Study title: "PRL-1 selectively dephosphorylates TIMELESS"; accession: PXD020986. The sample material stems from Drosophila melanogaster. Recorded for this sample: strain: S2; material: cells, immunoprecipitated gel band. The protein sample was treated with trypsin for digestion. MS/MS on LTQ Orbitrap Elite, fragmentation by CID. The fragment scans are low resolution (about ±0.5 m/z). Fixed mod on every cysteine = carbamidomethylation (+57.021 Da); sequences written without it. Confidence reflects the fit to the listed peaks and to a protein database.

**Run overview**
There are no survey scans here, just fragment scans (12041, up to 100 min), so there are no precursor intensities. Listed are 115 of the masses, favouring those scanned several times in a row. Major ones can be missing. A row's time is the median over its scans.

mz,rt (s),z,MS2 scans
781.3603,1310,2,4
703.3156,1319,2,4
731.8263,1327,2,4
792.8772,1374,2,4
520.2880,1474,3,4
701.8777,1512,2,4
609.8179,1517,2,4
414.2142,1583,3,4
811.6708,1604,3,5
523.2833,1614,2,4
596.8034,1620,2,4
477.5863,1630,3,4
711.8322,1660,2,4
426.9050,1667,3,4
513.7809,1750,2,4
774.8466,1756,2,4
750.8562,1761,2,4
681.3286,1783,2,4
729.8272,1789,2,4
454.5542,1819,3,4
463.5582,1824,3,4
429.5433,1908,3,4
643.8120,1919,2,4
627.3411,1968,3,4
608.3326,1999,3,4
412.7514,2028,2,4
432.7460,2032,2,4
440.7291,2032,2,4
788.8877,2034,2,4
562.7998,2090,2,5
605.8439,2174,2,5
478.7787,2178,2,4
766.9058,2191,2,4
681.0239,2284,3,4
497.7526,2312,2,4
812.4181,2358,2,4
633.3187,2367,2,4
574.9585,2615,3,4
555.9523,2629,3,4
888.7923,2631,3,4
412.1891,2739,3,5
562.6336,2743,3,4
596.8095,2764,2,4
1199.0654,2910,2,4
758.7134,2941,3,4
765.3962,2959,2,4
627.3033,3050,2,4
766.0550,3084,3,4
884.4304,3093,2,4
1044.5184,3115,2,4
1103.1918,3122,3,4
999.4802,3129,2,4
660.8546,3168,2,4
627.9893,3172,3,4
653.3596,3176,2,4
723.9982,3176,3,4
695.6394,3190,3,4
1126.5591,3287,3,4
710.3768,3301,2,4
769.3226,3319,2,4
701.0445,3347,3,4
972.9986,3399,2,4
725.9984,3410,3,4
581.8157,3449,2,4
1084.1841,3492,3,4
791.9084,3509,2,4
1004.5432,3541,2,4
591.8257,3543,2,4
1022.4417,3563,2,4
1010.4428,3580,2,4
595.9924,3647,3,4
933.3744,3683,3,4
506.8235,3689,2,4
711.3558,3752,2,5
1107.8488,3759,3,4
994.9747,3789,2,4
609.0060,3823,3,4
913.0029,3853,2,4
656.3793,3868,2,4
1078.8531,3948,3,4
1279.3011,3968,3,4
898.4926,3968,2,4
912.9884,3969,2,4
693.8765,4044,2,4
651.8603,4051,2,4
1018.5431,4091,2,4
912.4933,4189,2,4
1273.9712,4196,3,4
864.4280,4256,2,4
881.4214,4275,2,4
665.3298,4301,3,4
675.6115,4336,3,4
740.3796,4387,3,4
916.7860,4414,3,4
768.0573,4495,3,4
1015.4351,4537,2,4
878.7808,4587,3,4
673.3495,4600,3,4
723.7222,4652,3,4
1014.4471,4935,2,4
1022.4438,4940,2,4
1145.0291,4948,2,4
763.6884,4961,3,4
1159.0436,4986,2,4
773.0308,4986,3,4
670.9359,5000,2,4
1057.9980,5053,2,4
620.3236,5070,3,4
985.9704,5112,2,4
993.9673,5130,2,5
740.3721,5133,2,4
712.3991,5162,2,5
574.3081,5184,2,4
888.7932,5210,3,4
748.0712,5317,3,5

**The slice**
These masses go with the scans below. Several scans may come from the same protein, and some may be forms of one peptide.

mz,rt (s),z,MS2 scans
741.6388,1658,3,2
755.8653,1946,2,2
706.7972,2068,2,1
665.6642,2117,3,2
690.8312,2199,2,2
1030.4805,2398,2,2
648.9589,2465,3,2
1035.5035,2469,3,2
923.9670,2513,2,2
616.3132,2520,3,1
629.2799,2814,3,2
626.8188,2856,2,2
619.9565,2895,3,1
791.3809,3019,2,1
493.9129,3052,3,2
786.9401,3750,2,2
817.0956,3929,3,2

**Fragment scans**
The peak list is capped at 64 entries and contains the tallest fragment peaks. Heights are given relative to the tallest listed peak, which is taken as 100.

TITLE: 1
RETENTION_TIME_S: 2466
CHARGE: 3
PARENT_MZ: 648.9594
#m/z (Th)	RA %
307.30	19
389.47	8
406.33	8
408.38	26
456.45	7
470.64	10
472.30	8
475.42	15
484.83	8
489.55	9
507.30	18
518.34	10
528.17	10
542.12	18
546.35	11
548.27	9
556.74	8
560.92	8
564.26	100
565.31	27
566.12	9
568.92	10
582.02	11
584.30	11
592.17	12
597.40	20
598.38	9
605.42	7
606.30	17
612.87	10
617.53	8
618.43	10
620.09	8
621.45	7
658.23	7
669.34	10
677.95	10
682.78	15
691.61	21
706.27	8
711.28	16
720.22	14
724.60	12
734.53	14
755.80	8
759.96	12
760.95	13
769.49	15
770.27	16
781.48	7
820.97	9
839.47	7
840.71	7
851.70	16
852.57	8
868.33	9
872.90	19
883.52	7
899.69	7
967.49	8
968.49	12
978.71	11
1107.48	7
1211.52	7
Fragment annotation:
307.30  y2 +CK
408.38  y3 +T
507.30  y4 +V
564.26  y5 +G
734.53  y7 +VA
978.71  y9 +DE
851.70  y16++
406.33  b7++
868.33  b8 +G
967.49  b9 +V
542.12  b10++ +D
1211.52  b11 +E
606.30  b11++
691.61  b13++ +VA
720.22  b14++ +G
769.49  b15++ +V
546.35  y5-H2O
617.53  y6-H2O
618.43  y6-NH3
475.42  b9-H2O++
597.40  b11-H2O++
565.31  y5 isotope
Candidate: GWGVHNCGVDEVAGVTCK - 0.99
Protein: SD02860p (teq, Q960G6)

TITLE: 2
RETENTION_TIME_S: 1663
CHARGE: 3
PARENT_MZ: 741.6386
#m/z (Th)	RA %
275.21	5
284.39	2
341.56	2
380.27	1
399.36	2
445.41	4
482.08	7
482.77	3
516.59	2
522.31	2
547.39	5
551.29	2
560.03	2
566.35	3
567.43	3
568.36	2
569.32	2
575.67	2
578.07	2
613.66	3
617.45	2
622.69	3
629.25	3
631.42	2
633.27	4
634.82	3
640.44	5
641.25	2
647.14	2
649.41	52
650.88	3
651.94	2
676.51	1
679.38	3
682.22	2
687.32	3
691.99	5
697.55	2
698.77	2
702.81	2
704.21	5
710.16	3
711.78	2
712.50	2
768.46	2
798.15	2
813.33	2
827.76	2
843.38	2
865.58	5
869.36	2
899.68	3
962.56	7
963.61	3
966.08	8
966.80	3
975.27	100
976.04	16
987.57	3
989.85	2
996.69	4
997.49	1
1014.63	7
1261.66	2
Fragment annotation:
566.35  y4
865.58  y7 +PSD
962.56  y8 +P
482.08  y8++
975.27  y17++
275.21  b2 +NC
987.57  b9
551.29  b10++ +N
1261.66  b11 +C
963.61  y8 isotope
Candidate: NCPN[Deamidated]GKDEANCPPSDYEVR - 0.60 / NCPNGKDEAN[Deamidated]CPPSDYEVR - 0.15 / something unlisted - 0.25
Protein: SD02860p (teq, Q960G6), if the peptide is right

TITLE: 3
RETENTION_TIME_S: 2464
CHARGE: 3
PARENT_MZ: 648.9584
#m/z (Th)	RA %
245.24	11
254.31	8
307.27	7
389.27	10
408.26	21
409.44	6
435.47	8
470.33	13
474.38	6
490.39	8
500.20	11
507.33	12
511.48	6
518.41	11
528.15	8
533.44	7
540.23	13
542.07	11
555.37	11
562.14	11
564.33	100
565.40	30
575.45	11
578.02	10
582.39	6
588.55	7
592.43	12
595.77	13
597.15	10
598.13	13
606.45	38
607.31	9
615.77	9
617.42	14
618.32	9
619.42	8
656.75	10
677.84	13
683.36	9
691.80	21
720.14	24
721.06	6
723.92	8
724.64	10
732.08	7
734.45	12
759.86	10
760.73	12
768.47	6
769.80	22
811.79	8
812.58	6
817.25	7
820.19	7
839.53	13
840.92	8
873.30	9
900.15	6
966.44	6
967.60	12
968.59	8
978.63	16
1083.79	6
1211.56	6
Same precursor as scan 1 and at about the same time. Shared peaks include scan 1's b14++, b15++, y2, y3, y4, y5, y7 and y9.
Fragment annotation:
307.27  y2 +CK
408.26  y3 +T
507.33  y4 +V
254.31  y4++
564.33  y5 +G
734.45  y7 +VA
978.63  y9 +DE
967.60  b9
542.07  b10++ +D
1211.56  b11 +E
606.45  b11++
720.14  b14++ +VAG
769.80  b15++ +V
820.19  b16++ +T
900.15  b17++ +C
617.42  y6-H2O
409.44  y3 isotope
565.40  y5 isotope
968.59  b9 isotope
Candidate: GWGVHNCGVDEVAGVTCK - 0.99
Protein: SD02860p (teq, Q960G6)

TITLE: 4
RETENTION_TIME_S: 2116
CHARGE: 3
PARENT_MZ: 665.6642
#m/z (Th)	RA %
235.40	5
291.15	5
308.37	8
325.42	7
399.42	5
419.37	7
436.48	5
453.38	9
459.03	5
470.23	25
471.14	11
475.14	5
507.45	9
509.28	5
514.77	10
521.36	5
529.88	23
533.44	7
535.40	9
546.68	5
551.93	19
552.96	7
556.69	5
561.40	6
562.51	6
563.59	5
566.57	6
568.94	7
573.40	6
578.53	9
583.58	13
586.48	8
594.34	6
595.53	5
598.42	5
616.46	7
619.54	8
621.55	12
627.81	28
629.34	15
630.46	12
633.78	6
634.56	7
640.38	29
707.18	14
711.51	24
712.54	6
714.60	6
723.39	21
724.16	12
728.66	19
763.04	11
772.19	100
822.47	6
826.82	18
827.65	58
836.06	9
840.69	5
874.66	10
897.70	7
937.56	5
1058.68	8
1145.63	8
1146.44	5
Fragment annotation:
399.42  y3 +HSR
470.23  y4 +A
583.58  y5 +I
640.38  y6 +G
711.51  y7 +A
874.66  y8 +Y
1058.68  y10 +PS
529.88  y10++
1145.63  y11 +S
573.40  y11++
723.39  y13++ +HY
772.19  y14++ +P
836.06  y15++ +Q
627.81  y17+++ +PI
325.42  b3 +NPI
453.38  b4 +Q
937.56  b8
561.40  b10++ +PS
707.18  b13++ +YAG
308.37  b3-NH3
533.44  b5-NH3
712.54  y7 isotope
1146.44  y11 isotope
Candidate: NPIQPHYSPSYAGIAHSR - 0.99
Protein: SD02860p (teq, Q960G6)

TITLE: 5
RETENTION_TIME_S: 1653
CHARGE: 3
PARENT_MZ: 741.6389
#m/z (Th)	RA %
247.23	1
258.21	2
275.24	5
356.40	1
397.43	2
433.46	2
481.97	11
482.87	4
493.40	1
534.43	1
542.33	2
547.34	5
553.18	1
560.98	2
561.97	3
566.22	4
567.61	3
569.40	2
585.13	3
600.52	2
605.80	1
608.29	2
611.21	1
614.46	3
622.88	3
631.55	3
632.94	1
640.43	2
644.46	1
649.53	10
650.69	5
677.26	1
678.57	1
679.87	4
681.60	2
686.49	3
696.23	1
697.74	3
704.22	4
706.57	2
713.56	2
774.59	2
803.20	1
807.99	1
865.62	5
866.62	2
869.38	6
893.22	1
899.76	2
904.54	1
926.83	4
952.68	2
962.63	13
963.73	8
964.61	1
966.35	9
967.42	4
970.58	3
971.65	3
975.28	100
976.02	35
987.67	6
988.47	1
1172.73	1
Fragment annotation:
865.62  y7
962.63  y8 +P
481.97  y8++
561.97  y9++ +C
926.83  y16++
975.28  y17++ +P
275.24  b2 +NC
987.67  b9
631.55  b11++ +NC
679.87  b12++ +P
970.58  b9-NH3
966.35  y17-H2O++ or b17-H2O++
866.62  y7 isotope
963.73  y8 isotope
988.47  b9 isotope
Candidate: NCPN[Deamidated]GKDEANCPPSDYEVR - 0.50 / NCPNGKDEAN[Deamidated]CPPSDYEVR - 0.40
Protein: SD02860p (teq, Q960G6)

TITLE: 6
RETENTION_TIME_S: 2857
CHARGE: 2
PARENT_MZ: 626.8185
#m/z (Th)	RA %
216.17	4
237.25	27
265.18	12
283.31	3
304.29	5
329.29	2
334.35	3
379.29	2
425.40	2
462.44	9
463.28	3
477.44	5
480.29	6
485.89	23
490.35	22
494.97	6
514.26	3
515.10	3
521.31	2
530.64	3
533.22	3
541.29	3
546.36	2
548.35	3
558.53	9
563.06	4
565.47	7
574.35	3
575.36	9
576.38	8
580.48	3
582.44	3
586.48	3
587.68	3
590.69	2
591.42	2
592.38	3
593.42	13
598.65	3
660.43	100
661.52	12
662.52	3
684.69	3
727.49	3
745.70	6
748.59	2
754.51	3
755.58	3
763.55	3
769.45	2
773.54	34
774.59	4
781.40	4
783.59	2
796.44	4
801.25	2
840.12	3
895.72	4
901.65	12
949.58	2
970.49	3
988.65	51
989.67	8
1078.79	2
Fragment annotation:
304.29  y2 +ER
490.35  y3 +W
660.43  y5 +GL
773.54  y6 +I
901.65  y7 +Q
988.65  y8 +S
265.18  b2 +TY
480.29  b4 +SQ
593.42  b5 +I
763.55  b7 +GL
949.58  b8 +W
1078.79  b9 +E
586.48  y4-NH3
485.89  y8-H2O++
462.44  b4-H2O
575.36  b5-H2O
237.25  a2
661.52  y5 isotope
774.59  y6 isotope
989.67  y8 isotope
Candidate: TYSQIGLWER - 0.99
Protein: SD02860p (teq, Q960G6)

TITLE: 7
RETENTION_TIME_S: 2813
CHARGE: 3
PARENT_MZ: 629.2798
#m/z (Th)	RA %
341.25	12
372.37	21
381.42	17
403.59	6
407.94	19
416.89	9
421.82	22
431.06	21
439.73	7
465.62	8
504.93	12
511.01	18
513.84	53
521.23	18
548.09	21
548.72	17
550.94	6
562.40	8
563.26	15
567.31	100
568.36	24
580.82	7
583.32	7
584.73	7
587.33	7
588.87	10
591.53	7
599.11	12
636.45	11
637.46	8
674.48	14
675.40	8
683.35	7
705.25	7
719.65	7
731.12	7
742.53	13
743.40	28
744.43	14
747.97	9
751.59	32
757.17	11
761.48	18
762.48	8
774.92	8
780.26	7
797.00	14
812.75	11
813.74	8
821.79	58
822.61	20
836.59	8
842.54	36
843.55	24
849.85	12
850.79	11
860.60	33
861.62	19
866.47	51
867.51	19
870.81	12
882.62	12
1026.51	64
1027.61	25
Fragment annotation:
521.23  y4
636.45  y5 +D
751.59  y6 +D
866.47  y7 +D
1026.51  y8 +C
513.84  y8++
563.26  y9++ +V
761.48  b7
381.42  b7++
860.60  b8 +V
511.01  b9++ +C
683.35  b12++ +DDD
757.17  b13++ +F
870.81  b15++ +NL
580.82  b15+++
743.40  b7-H2O
431.06  b8++ or b4
674.48  b6 or b12-H2O++
744.43  b7-H2O isotope
762.48  b7 isotope
861.62  b8 isotope
867.51  y7 isotope
1027.61  y8 isotope
Candidate: HHGVWGSVCDDDFNLK - 0.99
Protein: SD02860p (teq, Q960G6)

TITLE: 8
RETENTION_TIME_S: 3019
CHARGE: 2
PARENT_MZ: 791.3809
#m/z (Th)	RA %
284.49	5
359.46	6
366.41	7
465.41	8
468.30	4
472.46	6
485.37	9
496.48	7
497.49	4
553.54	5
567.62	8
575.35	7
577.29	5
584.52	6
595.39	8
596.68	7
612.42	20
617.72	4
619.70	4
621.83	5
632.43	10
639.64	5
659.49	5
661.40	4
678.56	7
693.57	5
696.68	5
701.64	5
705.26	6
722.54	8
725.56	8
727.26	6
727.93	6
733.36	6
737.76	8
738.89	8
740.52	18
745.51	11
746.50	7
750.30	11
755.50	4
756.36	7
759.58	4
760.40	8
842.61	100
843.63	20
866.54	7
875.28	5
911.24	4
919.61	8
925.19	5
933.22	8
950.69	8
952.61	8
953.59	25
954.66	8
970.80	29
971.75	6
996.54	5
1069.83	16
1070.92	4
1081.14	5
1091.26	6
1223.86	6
Fragment annotation:
359.46  y3 +PDK
472.46  y4 +L
632.43  y5 +C
745.51  y6 +I
842.61  y7 +P
970.80  y8 +Q
1069.83  y9 +V
612.42  b5
740.52  b6 +Q
950.69  b8 +PI
1223.86  b10 +CL
952.61  y8-H2O
953.59  y8-NH3
722.54  b6-H2O
485.37  a4
584.52  a5
843.63  y7 isotope
954.66  y8-NH3 isotope
971.75  y8 isotope
1070.92  y9 isotope
Candidate: FSDYVQPICLPDK - 0.99
Protein: SD02860p (teq, Q960G6)

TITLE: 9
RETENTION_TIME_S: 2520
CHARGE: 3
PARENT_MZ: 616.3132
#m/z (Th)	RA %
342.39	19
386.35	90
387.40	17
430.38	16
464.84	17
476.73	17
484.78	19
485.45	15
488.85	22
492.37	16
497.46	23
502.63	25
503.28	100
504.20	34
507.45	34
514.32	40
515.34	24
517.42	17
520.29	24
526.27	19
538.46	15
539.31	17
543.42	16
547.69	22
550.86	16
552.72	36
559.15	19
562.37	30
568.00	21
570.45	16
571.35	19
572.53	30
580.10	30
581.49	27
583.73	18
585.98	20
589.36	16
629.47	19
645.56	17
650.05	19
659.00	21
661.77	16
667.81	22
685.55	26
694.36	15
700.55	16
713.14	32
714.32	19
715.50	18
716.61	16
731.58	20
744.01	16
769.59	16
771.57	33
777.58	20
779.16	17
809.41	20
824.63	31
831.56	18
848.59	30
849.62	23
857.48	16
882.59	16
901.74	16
Fragment annotation:
386.35  y3 +PNR
514.32  y4 +Q
771.57  y7 +GSL
685.55  b7
848.59  b8 +Y
731.58  b14++
387.40  y3 isotope
Candidate: GPTQSTLYVEGSLQPNR - 0.90
Protein: SD02860p (teq, Q960G6)

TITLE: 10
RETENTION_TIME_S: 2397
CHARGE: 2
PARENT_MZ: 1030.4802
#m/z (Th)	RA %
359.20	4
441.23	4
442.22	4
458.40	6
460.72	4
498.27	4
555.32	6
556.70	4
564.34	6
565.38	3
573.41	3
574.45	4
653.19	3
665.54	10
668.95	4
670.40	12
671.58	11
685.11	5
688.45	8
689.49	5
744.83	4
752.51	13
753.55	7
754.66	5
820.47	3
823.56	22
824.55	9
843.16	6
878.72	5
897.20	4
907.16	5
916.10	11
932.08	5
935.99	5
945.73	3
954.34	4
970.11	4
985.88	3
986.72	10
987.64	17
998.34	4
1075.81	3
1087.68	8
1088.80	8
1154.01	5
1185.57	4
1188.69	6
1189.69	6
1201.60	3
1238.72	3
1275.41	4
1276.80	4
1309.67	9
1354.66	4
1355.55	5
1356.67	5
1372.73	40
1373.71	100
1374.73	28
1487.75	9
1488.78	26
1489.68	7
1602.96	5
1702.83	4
Fragment annotation:
564.34  y4
665.54  y5 +T
752.51  y6 +S
823.56  y7 +A
986.72  y8 +Y
1087.68  y9 +T
1188.69  y10 +T
1372.73  y12 +PS
1487.75  y13 +D
359.20  b3 +TEQ
573.41  b5 +TL
688.45  b6 +D
555.32  b5-H2O
670.40  b6-H2O
689.49  b6 isotope
753.55  y6 isotope
824.55  y7 isotope
1189.69  y10 isotope
Candidate: TEQTLDPSTTYASTNFQR - 0.99
Protein: SD02860p (teq, Q960G6)

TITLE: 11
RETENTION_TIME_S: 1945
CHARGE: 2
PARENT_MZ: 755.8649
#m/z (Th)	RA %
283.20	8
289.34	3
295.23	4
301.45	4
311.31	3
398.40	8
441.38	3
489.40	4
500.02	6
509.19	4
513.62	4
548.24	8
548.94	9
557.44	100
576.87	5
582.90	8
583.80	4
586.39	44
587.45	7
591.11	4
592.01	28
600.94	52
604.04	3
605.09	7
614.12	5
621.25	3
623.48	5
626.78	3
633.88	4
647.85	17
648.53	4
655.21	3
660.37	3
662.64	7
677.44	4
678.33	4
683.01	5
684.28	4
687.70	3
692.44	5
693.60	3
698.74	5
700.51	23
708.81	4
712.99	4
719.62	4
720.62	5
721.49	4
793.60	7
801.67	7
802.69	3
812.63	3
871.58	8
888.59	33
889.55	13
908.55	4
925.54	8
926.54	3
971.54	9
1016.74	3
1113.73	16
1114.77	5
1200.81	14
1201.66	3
Fragment annotation:
289.34  y2 +NR
489.40  y4 +SI
586.39  y5 +P
700.51  y6 +N
801.67  y7 +T
888.59  y8 +S
1016.74  y9 +Q
1113.73  y10 +P
557.44  y10++
1200.81  y11 +S
600.94  y11++
311.31  b2 +FY
398.40  b3 +S
623.48  b5 +PQ
925.54  b8 +STN
871.58  y8-NH3
592.01  y11-H2O++
692.44  b6-H2O
793.60  b7-H2O
908.55  b8-NH3
283.20  a2
587.45  y5 isotope
693.60  b6-H2O isotope
802.69  y7 isotope
889.55  y8 isotope
926.54  b8 isotope
1114.77  y10 isotope
1201.66  y11 isotope
Candidate: FYSPQSTNPSINR - 0.99
Protein: SD02860p (teq, Q960G6)

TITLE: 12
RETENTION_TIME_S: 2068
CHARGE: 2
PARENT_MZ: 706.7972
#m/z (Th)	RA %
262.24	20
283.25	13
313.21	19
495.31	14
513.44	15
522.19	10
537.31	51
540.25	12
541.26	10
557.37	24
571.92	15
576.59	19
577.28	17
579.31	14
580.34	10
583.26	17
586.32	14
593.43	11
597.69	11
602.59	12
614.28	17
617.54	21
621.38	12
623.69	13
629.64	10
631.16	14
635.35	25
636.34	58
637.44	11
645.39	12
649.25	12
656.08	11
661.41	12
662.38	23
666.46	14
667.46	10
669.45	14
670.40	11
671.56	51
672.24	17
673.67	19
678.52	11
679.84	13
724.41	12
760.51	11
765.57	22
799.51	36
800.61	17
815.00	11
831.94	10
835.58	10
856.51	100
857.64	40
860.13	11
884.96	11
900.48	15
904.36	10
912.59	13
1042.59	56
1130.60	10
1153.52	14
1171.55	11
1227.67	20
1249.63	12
Fragment annotation:
262.24  y2 +DK
537.31  y4 +CD
636.34  y5 +V
799.51  y6 +Y
856.51  y7 +G
1042.59  y8 +W
1227.67  y10 +GQ
671.56  y11++ +N
557.37  b5
540.25  b5-NH3
760.51  b7-NH3
1249.63  b11-NH3
614.28  b6 or y10++
637.44  y5 isotope
800.61  y6 isotope
857.64  y7 isotope
Candidate: ANGQWGYVCDDK - 0.99
Protein: SD02860p (teq, Q960G6)

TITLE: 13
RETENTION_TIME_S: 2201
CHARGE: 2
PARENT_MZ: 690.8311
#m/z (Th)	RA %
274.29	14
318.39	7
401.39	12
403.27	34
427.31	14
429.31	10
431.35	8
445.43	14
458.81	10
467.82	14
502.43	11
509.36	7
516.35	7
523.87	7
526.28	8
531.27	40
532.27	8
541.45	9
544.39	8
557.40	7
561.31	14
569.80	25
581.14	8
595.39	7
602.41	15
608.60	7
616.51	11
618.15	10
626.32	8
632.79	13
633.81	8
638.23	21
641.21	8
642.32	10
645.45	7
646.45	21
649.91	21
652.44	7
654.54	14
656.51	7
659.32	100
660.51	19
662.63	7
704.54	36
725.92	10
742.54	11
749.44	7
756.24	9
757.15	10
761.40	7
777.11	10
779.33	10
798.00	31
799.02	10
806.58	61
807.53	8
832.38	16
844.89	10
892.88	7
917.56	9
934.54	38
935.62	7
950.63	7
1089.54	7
Fragment annotation:
274.29  y2 +VR
403.27  y3 +E
531.27  y4 +Q
602.41  y5 +A
659.32  y6 +G
806.58  y7 +M[Oxidation]
934.54  y8 +Q
467.82  y8++
541.45  y9++ +F
569.80  y10++ +G
626.32  y11++ +L
779.33  b7
429.31  b4-H2O
557.40  b5-H2O
761.40  b7-H2O
832.38  b8-H2O
1089.54  b10-H2O
532.27  y4 isotope
660.51  y6 isotope
807.53  y7 isotope
935.62  y8 isotope
Candidate: ELGFQM[Oxidation]GAQEVR - 0.99
Protein: SD02860p (teq, Q960G6)

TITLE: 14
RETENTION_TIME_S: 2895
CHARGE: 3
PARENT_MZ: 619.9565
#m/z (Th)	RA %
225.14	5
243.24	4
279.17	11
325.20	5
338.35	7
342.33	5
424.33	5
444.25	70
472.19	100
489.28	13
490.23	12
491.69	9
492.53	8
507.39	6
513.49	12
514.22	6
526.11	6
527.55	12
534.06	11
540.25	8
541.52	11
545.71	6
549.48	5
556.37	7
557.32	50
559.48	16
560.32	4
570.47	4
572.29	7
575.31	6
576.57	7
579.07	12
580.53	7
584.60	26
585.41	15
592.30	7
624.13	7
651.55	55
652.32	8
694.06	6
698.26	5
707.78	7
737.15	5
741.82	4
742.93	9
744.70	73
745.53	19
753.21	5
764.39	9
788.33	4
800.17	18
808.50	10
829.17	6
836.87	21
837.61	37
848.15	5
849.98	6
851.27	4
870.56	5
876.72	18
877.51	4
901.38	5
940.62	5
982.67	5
Fragment annotation:
592.30  y5
491.69  y8++ +CDD
541.52  y9++ +V
651.55  y11++ +GY
744.70  y12++ +W
808.50  y13++ +Q
836.87  y14++ +G
557.32  b5
279.17  b5++
800.17  b14++
575.31  y5-NH3
225.14  b3-H2O
540.25  b5-NH3
Candidate: ANGQWGYVCDDKFGLK - 0.99
Protein: SD02860p (teq, Q960G6)

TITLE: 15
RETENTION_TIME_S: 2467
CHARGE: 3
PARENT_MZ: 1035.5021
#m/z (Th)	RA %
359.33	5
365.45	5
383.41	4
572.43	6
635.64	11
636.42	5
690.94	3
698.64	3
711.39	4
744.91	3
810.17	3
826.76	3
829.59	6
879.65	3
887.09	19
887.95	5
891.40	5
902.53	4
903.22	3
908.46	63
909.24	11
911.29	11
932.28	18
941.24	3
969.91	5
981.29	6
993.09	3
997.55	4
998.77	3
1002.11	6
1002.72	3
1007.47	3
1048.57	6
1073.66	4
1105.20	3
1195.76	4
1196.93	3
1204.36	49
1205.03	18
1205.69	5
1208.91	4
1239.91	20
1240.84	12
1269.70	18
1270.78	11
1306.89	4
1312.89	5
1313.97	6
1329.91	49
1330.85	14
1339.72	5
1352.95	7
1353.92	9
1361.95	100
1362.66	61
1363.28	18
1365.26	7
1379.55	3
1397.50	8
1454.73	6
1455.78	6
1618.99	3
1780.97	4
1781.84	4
Fragment annotation:
359.33  y3 +PSR
572.43  y5 +NV
829.59  y7 +KE
1073.66  y9 +ED
1269.70  y11 +PV
635.64  y11++
1454.73  y13 +GQ
1780.97  y15 +YY
997.55  y18++ +GGV
1105.20  y20++ +NT
1204.36  y22++ +PT
1239.91  y23++ +A
1361.95  y25++ +PM[Oxidation]
908.46  y25+++
383.41  b4
1270.78  y11 isotope
1455.78  y13 isotope
1781.84  y15 isotope
Candidate: TPLAPM[Oxidation]APTNTGGVYYGQPVEDKENVPSR - 0.99
Protein: SD02860p (teq, Q960G6)

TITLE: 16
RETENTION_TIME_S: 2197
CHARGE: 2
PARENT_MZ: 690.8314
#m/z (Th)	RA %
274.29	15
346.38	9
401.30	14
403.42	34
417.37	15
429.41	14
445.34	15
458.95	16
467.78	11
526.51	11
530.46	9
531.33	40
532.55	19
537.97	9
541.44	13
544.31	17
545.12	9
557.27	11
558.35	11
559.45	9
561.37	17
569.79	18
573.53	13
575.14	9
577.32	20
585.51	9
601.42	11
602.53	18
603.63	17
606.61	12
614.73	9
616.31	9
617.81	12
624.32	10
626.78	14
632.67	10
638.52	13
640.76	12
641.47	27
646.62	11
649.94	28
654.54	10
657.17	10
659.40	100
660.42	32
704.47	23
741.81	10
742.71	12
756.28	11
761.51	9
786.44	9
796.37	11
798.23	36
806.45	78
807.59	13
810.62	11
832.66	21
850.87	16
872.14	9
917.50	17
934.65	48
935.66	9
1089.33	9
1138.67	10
The same precursor as scan 13 and at about the same time. Recurring here: that scan's y2, y3, y4, y5, y6, y7, y8 and y9++.
Fragment annotation:
274.29  y2 +VR
403.42  y3 +E
531.33  y4 +Q
602.53  y5 +A
659.40  y6 +G
806.45  y7 +M[Oxidation]
934.65  y8 +Q
541.44  y9++ +F
1138.67  y10 +G
641.47  y6-H2O
917.50  y8-NH3
429.41  b4-H2O
557.27  b5-H2O
704.47  b6-H2O
761.51  b7-H2O
660.42  y6 isotope
807.59  y7 isotope
935.66  y8 isotope
Candidate: ELGFQM[Oxidation]GAQEVR - 0.99
Protein: SD02860p (teq, Q960G6)

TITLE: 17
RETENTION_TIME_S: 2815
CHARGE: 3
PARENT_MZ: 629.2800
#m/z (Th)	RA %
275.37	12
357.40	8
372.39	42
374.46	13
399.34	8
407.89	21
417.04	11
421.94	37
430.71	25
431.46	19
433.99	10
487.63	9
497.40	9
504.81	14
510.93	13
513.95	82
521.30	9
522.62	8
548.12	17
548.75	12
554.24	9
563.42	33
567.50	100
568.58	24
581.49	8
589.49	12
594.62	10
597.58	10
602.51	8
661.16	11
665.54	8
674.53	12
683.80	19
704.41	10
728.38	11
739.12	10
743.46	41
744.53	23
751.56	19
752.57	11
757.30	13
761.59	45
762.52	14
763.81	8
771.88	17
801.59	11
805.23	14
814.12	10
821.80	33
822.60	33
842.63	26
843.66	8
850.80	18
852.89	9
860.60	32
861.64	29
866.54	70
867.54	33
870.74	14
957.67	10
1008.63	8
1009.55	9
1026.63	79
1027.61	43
The same precursor as scan 7 and at about the same time. Recurring here: that scan's b8, b9++, b15++, y6, y7, y8, y8++ and y9++.
Fragment annotation:
374.46  y3 +NLK
751.56  y6 +DDF
866.54  y7 +D
433.99  y7++
1026.63  y8 +C
513.95  y8++
563.42  y9++ +V
275.37  b2 +HH
674.53  b6
761.59  b7 +S
860.60  b8 +V
510.93  b9++ +C
814.12  b14++
870.74  b15++ +L
357.40  y3-NH3
1009.55  y8-NH3
743.46  b7-H2O
842.63  b8-H2O
421.94  b8-H2O++
589.49  a5
744.53  b7-H2O isotope
752.57  y6 isotope
762.52  b7 isotope
843.66  b8-H2O isotope
867.54  y7 isotope
1027.61  y8 isotope
Candidate: HHGVWGSVCDDDFNLK - 0.99
Protein: SD02860p (teq, Q960G6)

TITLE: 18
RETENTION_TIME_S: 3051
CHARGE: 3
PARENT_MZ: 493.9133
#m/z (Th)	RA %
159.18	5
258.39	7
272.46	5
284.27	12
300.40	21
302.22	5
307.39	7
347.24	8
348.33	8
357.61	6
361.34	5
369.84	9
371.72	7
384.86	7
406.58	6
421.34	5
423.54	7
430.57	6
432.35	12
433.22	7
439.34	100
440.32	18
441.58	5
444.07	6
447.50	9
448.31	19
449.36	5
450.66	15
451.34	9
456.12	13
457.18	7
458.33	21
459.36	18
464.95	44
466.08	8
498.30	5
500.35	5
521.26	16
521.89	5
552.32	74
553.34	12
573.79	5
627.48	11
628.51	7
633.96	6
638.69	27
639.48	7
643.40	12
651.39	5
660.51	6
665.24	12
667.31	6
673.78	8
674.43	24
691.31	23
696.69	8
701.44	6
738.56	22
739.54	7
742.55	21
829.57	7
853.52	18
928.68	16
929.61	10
Fragment annotation:
439.34  y3 +YEK
552.32  y4 +I
738.56  y5 +W
369.84  y5++
853.52  y6 +D
633.96  y9++ +HYI
691.31  y10++ +N
627.48  b5
742.55  b6 +D
928.68  b7 +W
464.95  b7++
521.26  b8++ +I
421.34  y3-H2O
159.18  immonium W
440.32  y3 isotope
553.34  y4 isotope
739.54  y5 isotope
929.61  b7 isotope
Candidate: VNHYIDWIYEK - 0.99
Protein: SD02860p (teq, Q960G6)

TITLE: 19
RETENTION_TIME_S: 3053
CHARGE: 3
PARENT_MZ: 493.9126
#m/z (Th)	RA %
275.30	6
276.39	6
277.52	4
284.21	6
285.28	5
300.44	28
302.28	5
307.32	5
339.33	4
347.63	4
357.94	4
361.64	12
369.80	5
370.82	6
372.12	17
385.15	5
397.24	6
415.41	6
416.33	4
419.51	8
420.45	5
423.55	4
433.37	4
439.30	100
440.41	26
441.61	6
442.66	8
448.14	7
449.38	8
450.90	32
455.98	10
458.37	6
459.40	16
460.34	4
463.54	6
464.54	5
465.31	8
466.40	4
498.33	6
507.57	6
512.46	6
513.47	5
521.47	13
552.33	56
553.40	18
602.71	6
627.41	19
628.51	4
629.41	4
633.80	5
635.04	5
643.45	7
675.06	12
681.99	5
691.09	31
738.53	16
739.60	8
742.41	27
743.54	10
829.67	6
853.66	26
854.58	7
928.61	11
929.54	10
Same precursor as scan 18 and at about the same time. Shared peaks include scan 18's b6, b7, b8++, y3, y4, y5, y5++ and y10++.
Fragment annotation:
439.30  y3 +YEK
552.33  y4 +I
738.53  y5 +W
369.80  y5++
691.09  y10++
627.41  b5
742.41  b6 +D
372.12  b6++
928.61  b7 +W
521.47  b8++ +I
455.98  b7-H2O++
440.41  y3 isotope
553.40  y4 isotope
628.51  b5 isotope
739.60  y5 isotope
743.54  b6 isotope
Candidate: VNHYIDWIYEK - 0.99
Protein: SD02860p (teq, Q960G6)

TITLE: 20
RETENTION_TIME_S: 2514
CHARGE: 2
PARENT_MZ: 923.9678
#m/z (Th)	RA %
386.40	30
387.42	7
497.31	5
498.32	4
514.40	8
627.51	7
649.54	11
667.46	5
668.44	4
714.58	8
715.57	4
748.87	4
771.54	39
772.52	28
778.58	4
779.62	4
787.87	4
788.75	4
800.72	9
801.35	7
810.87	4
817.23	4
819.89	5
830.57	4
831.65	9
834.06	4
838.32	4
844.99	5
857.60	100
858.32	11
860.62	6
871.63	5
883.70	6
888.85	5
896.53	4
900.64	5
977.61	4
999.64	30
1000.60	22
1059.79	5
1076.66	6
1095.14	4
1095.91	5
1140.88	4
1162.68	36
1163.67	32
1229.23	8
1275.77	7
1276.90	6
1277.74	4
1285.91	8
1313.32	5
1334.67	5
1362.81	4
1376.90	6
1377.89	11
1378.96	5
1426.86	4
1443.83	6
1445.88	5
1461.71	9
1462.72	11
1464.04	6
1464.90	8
The same neutral mass as scan 9, at another charge and at about the same time. Recurring here: that scan's y3, y4 and y7.
Fragment annotation:
386.40  y3 +PNR
514.40  y4 +Q
627.51  y5 +L
714.58  y6 +S
771.54  y7 +G
900.64  y8 +E
999.64  y9 +V
1162.68  y10 +Y
1275.77  y11 +L
1376.90  y12 +T
1076.66  b10
1461.71  b14
497.31  y4-NH3
1445.88  y13-H2O
667.46  b7-H2O
830.57  b8-H2O
1443.83  b14-H2O
387.42  y3 isotope
715.57  y6 isotope
1000.60  y9 isotope
1163.67  y10 isotope
1276.90  y11 isotope
Candidate: GPTQSTLYVEGSLQPNR - 0.99
Protein: SD02860p (teq, Q960G6)

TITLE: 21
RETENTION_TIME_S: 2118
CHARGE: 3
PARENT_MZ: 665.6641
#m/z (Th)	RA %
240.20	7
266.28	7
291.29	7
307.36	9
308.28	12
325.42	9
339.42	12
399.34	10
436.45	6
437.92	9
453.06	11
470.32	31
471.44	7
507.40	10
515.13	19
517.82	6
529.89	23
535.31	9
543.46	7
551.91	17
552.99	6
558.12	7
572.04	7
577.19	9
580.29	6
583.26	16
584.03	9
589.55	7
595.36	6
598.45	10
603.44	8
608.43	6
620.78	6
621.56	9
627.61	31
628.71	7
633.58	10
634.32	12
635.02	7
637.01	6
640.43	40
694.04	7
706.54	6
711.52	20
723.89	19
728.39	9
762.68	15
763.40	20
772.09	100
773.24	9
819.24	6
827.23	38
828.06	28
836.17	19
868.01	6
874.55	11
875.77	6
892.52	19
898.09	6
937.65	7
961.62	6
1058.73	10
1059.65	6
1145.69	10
The same precursor as scan 4 and at about the same time. Recurring here: that scan's y6, y7, y8, y10, y10++, y11, y14++ and y15++.
Fragment annotation:
399.34  y3 +HSR
470.32  y4 +A
583.26  y5 +I
640.43  y6 +G
711.52  y7 +A
874.55  y8 +Y
437.92  y8++
961.62  y9 +S
1058.73  y10 +P
529.89  y10++
1145.69  y11 +S
772.09  y14++ +PHY
515.13  y14+++
836.17  y15++ +Q
892.52  y16++ +I
325.42  b3 +NPI
937.65  b8
517.82  b9++ +P
827.23  y15-H2O++
307.36  b3-H2O
308.28  b3-NH3
471.44  y4 isotope
1059.65  y10 isotope
Candidate: NPIQPHYSPSYAGIAHSR - 0.99
Protein: SD02860p (teq, Q960G6)

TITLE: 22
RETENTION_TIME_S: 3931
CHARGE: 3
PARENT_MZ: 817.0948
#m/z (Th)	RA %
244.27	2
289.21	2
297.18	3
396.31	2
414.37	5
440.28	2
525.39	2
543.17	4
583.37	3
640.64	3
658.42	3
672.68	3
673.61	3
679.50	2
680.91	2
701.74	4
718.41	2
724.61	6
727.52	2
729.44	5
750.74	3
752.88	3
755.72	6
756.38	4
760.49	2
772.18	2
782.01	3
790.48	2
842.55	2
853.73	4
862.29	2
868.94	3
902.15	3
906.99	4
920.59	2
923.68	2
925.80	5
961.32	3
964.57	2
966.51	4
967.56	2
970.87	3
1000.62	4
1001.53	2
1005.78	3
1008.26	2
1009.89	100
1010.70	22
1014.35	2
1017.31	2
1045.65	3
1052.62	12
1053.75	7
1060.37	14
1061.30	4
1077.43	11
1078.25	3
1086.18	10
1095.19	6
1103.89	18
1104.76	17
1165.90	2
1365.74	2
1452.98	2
Fragment annotation:
658.42  y5
729.44  y6 +A
1052.62  y9 +PIL
1365.74  y12 +AEL
1452.98  y13 +S
755.72  y14++ +G
925.80  y17++ +QVL
961.32  y18++ +A
1009.89  y19++ +P
1060.37  y20++ +T
1103.89  y21++ +S
244.27  b3 +SGV
1053.75  y9 isotope
Candidate: SGVSTPAQVLGSAELPILADHVCK - 0.99
Protein: SD02860p (teq, Q960G6)

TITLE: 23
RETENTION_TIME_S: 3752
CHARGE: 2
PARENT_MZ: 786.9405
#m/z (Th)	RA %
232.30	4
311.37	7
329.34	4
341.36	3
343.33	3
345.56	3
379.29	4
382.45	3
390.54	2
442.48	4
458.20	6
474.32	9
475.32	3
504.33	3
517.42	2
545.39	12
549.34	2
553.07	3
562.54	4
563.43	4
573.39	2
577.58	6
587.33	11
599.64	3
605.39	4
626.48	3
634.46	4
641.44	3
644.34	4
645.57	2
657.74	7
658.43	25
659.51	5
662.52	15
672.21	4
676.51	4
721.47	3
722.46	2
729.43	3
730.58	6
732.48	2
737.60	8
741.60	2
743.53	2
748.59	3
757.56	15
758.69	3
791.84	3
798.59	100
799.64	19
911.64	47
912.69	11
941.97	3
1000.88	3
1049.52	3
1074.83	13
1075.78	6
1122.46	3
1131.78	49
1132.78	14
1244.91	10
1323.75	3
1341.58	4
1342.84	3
Fragment annotation:
232.30  y2 +GR
442.48  y4 +PL
626.48  y6 +AL
911.64  y8 +ER
1244.91  y11 +SFV
329.34  b3 +AEK
563.43  b5 +SF
662.52  b6 +V
474.32  b8++ +ER
1131.78  b10 +AL
311.37  b3-H2O
545.39  b5-H2O
634.46  a6
912.69  y8 isotope
1132.78  b10 isotope
Candidate: AEKSFVERALPLGR - 0.35 / something unlisted - 0.65
Protein: Uncharacterized protein, isoform A (CG18499, Q9VKQ0), if the peptide is right

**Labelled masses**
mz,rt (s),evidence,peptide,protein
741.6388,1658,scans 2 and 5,NCPN[Deamidated]GKDEANCPPSDYEVR (uncertain),"teq, if the peptide is right"
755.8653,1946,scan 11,FYSPQSTNPSINR,teq
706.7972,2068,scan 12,ANGQWGYVCDDK,teq
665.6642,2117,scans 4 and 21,NPIQPHYSPSYAGIAHSR,teq
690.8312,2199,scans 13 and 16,ELGFQM[Oxidation]GAQEVR,teq
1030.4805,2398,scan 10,TEQTLDPSTTYASTNFQR,teq
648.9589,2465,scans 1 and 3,GWGVHNCGVDEVAGVTCK,teq
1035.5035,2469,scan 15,TPLAPM[Oxidation]APTNTGGVYYGQPVEDKENVPSR,teq
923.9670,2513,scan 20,GPTQSTLYVEGSLQPNR,teq
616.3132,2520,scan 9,GPTQSTLYVEGSLQPNR,teq
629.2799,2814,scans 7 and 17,HHGVWGSVCDDDFNLK,teq
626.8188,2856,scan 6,TYSQIGLWER,teq
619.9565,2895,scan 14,ANGQWGYVCDDKFGLK,teq
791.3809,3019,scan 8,FSDYVQPICLPDK,teq
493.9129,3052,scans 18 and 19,VNHYIDWIYEK,teq
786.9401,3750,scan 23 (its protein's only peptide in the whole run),AEKSFVERALPLGR (only a guess),"Uncharacterized protein, isoform A (Q9VKQ0), if the peptide is right (rests on one peptide)"
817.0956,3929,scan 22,SGVSTPAQVLGSAELPILADHVCK,teq

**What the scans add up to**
- Scans 1, 3, 4, 5, 6, 7, 8, 9, 10, 11, 12, 13, 14, 15, 16, 17, 18, 19, 20, 21 and 22: 15 peptides of SD02860p (teq, Q960G6). These scans cover residues 1237-1253, 1260-1288, 1488-1505, 1558-1570, 1672-1689, 1829-1847, 1863-1878, 1886-1897, 1932-1949, 2015-2030, 2126-2135, 2270-2282, 2302-2325 and 2391-2401 of its 2409 residues. Scan 2 may belong here too.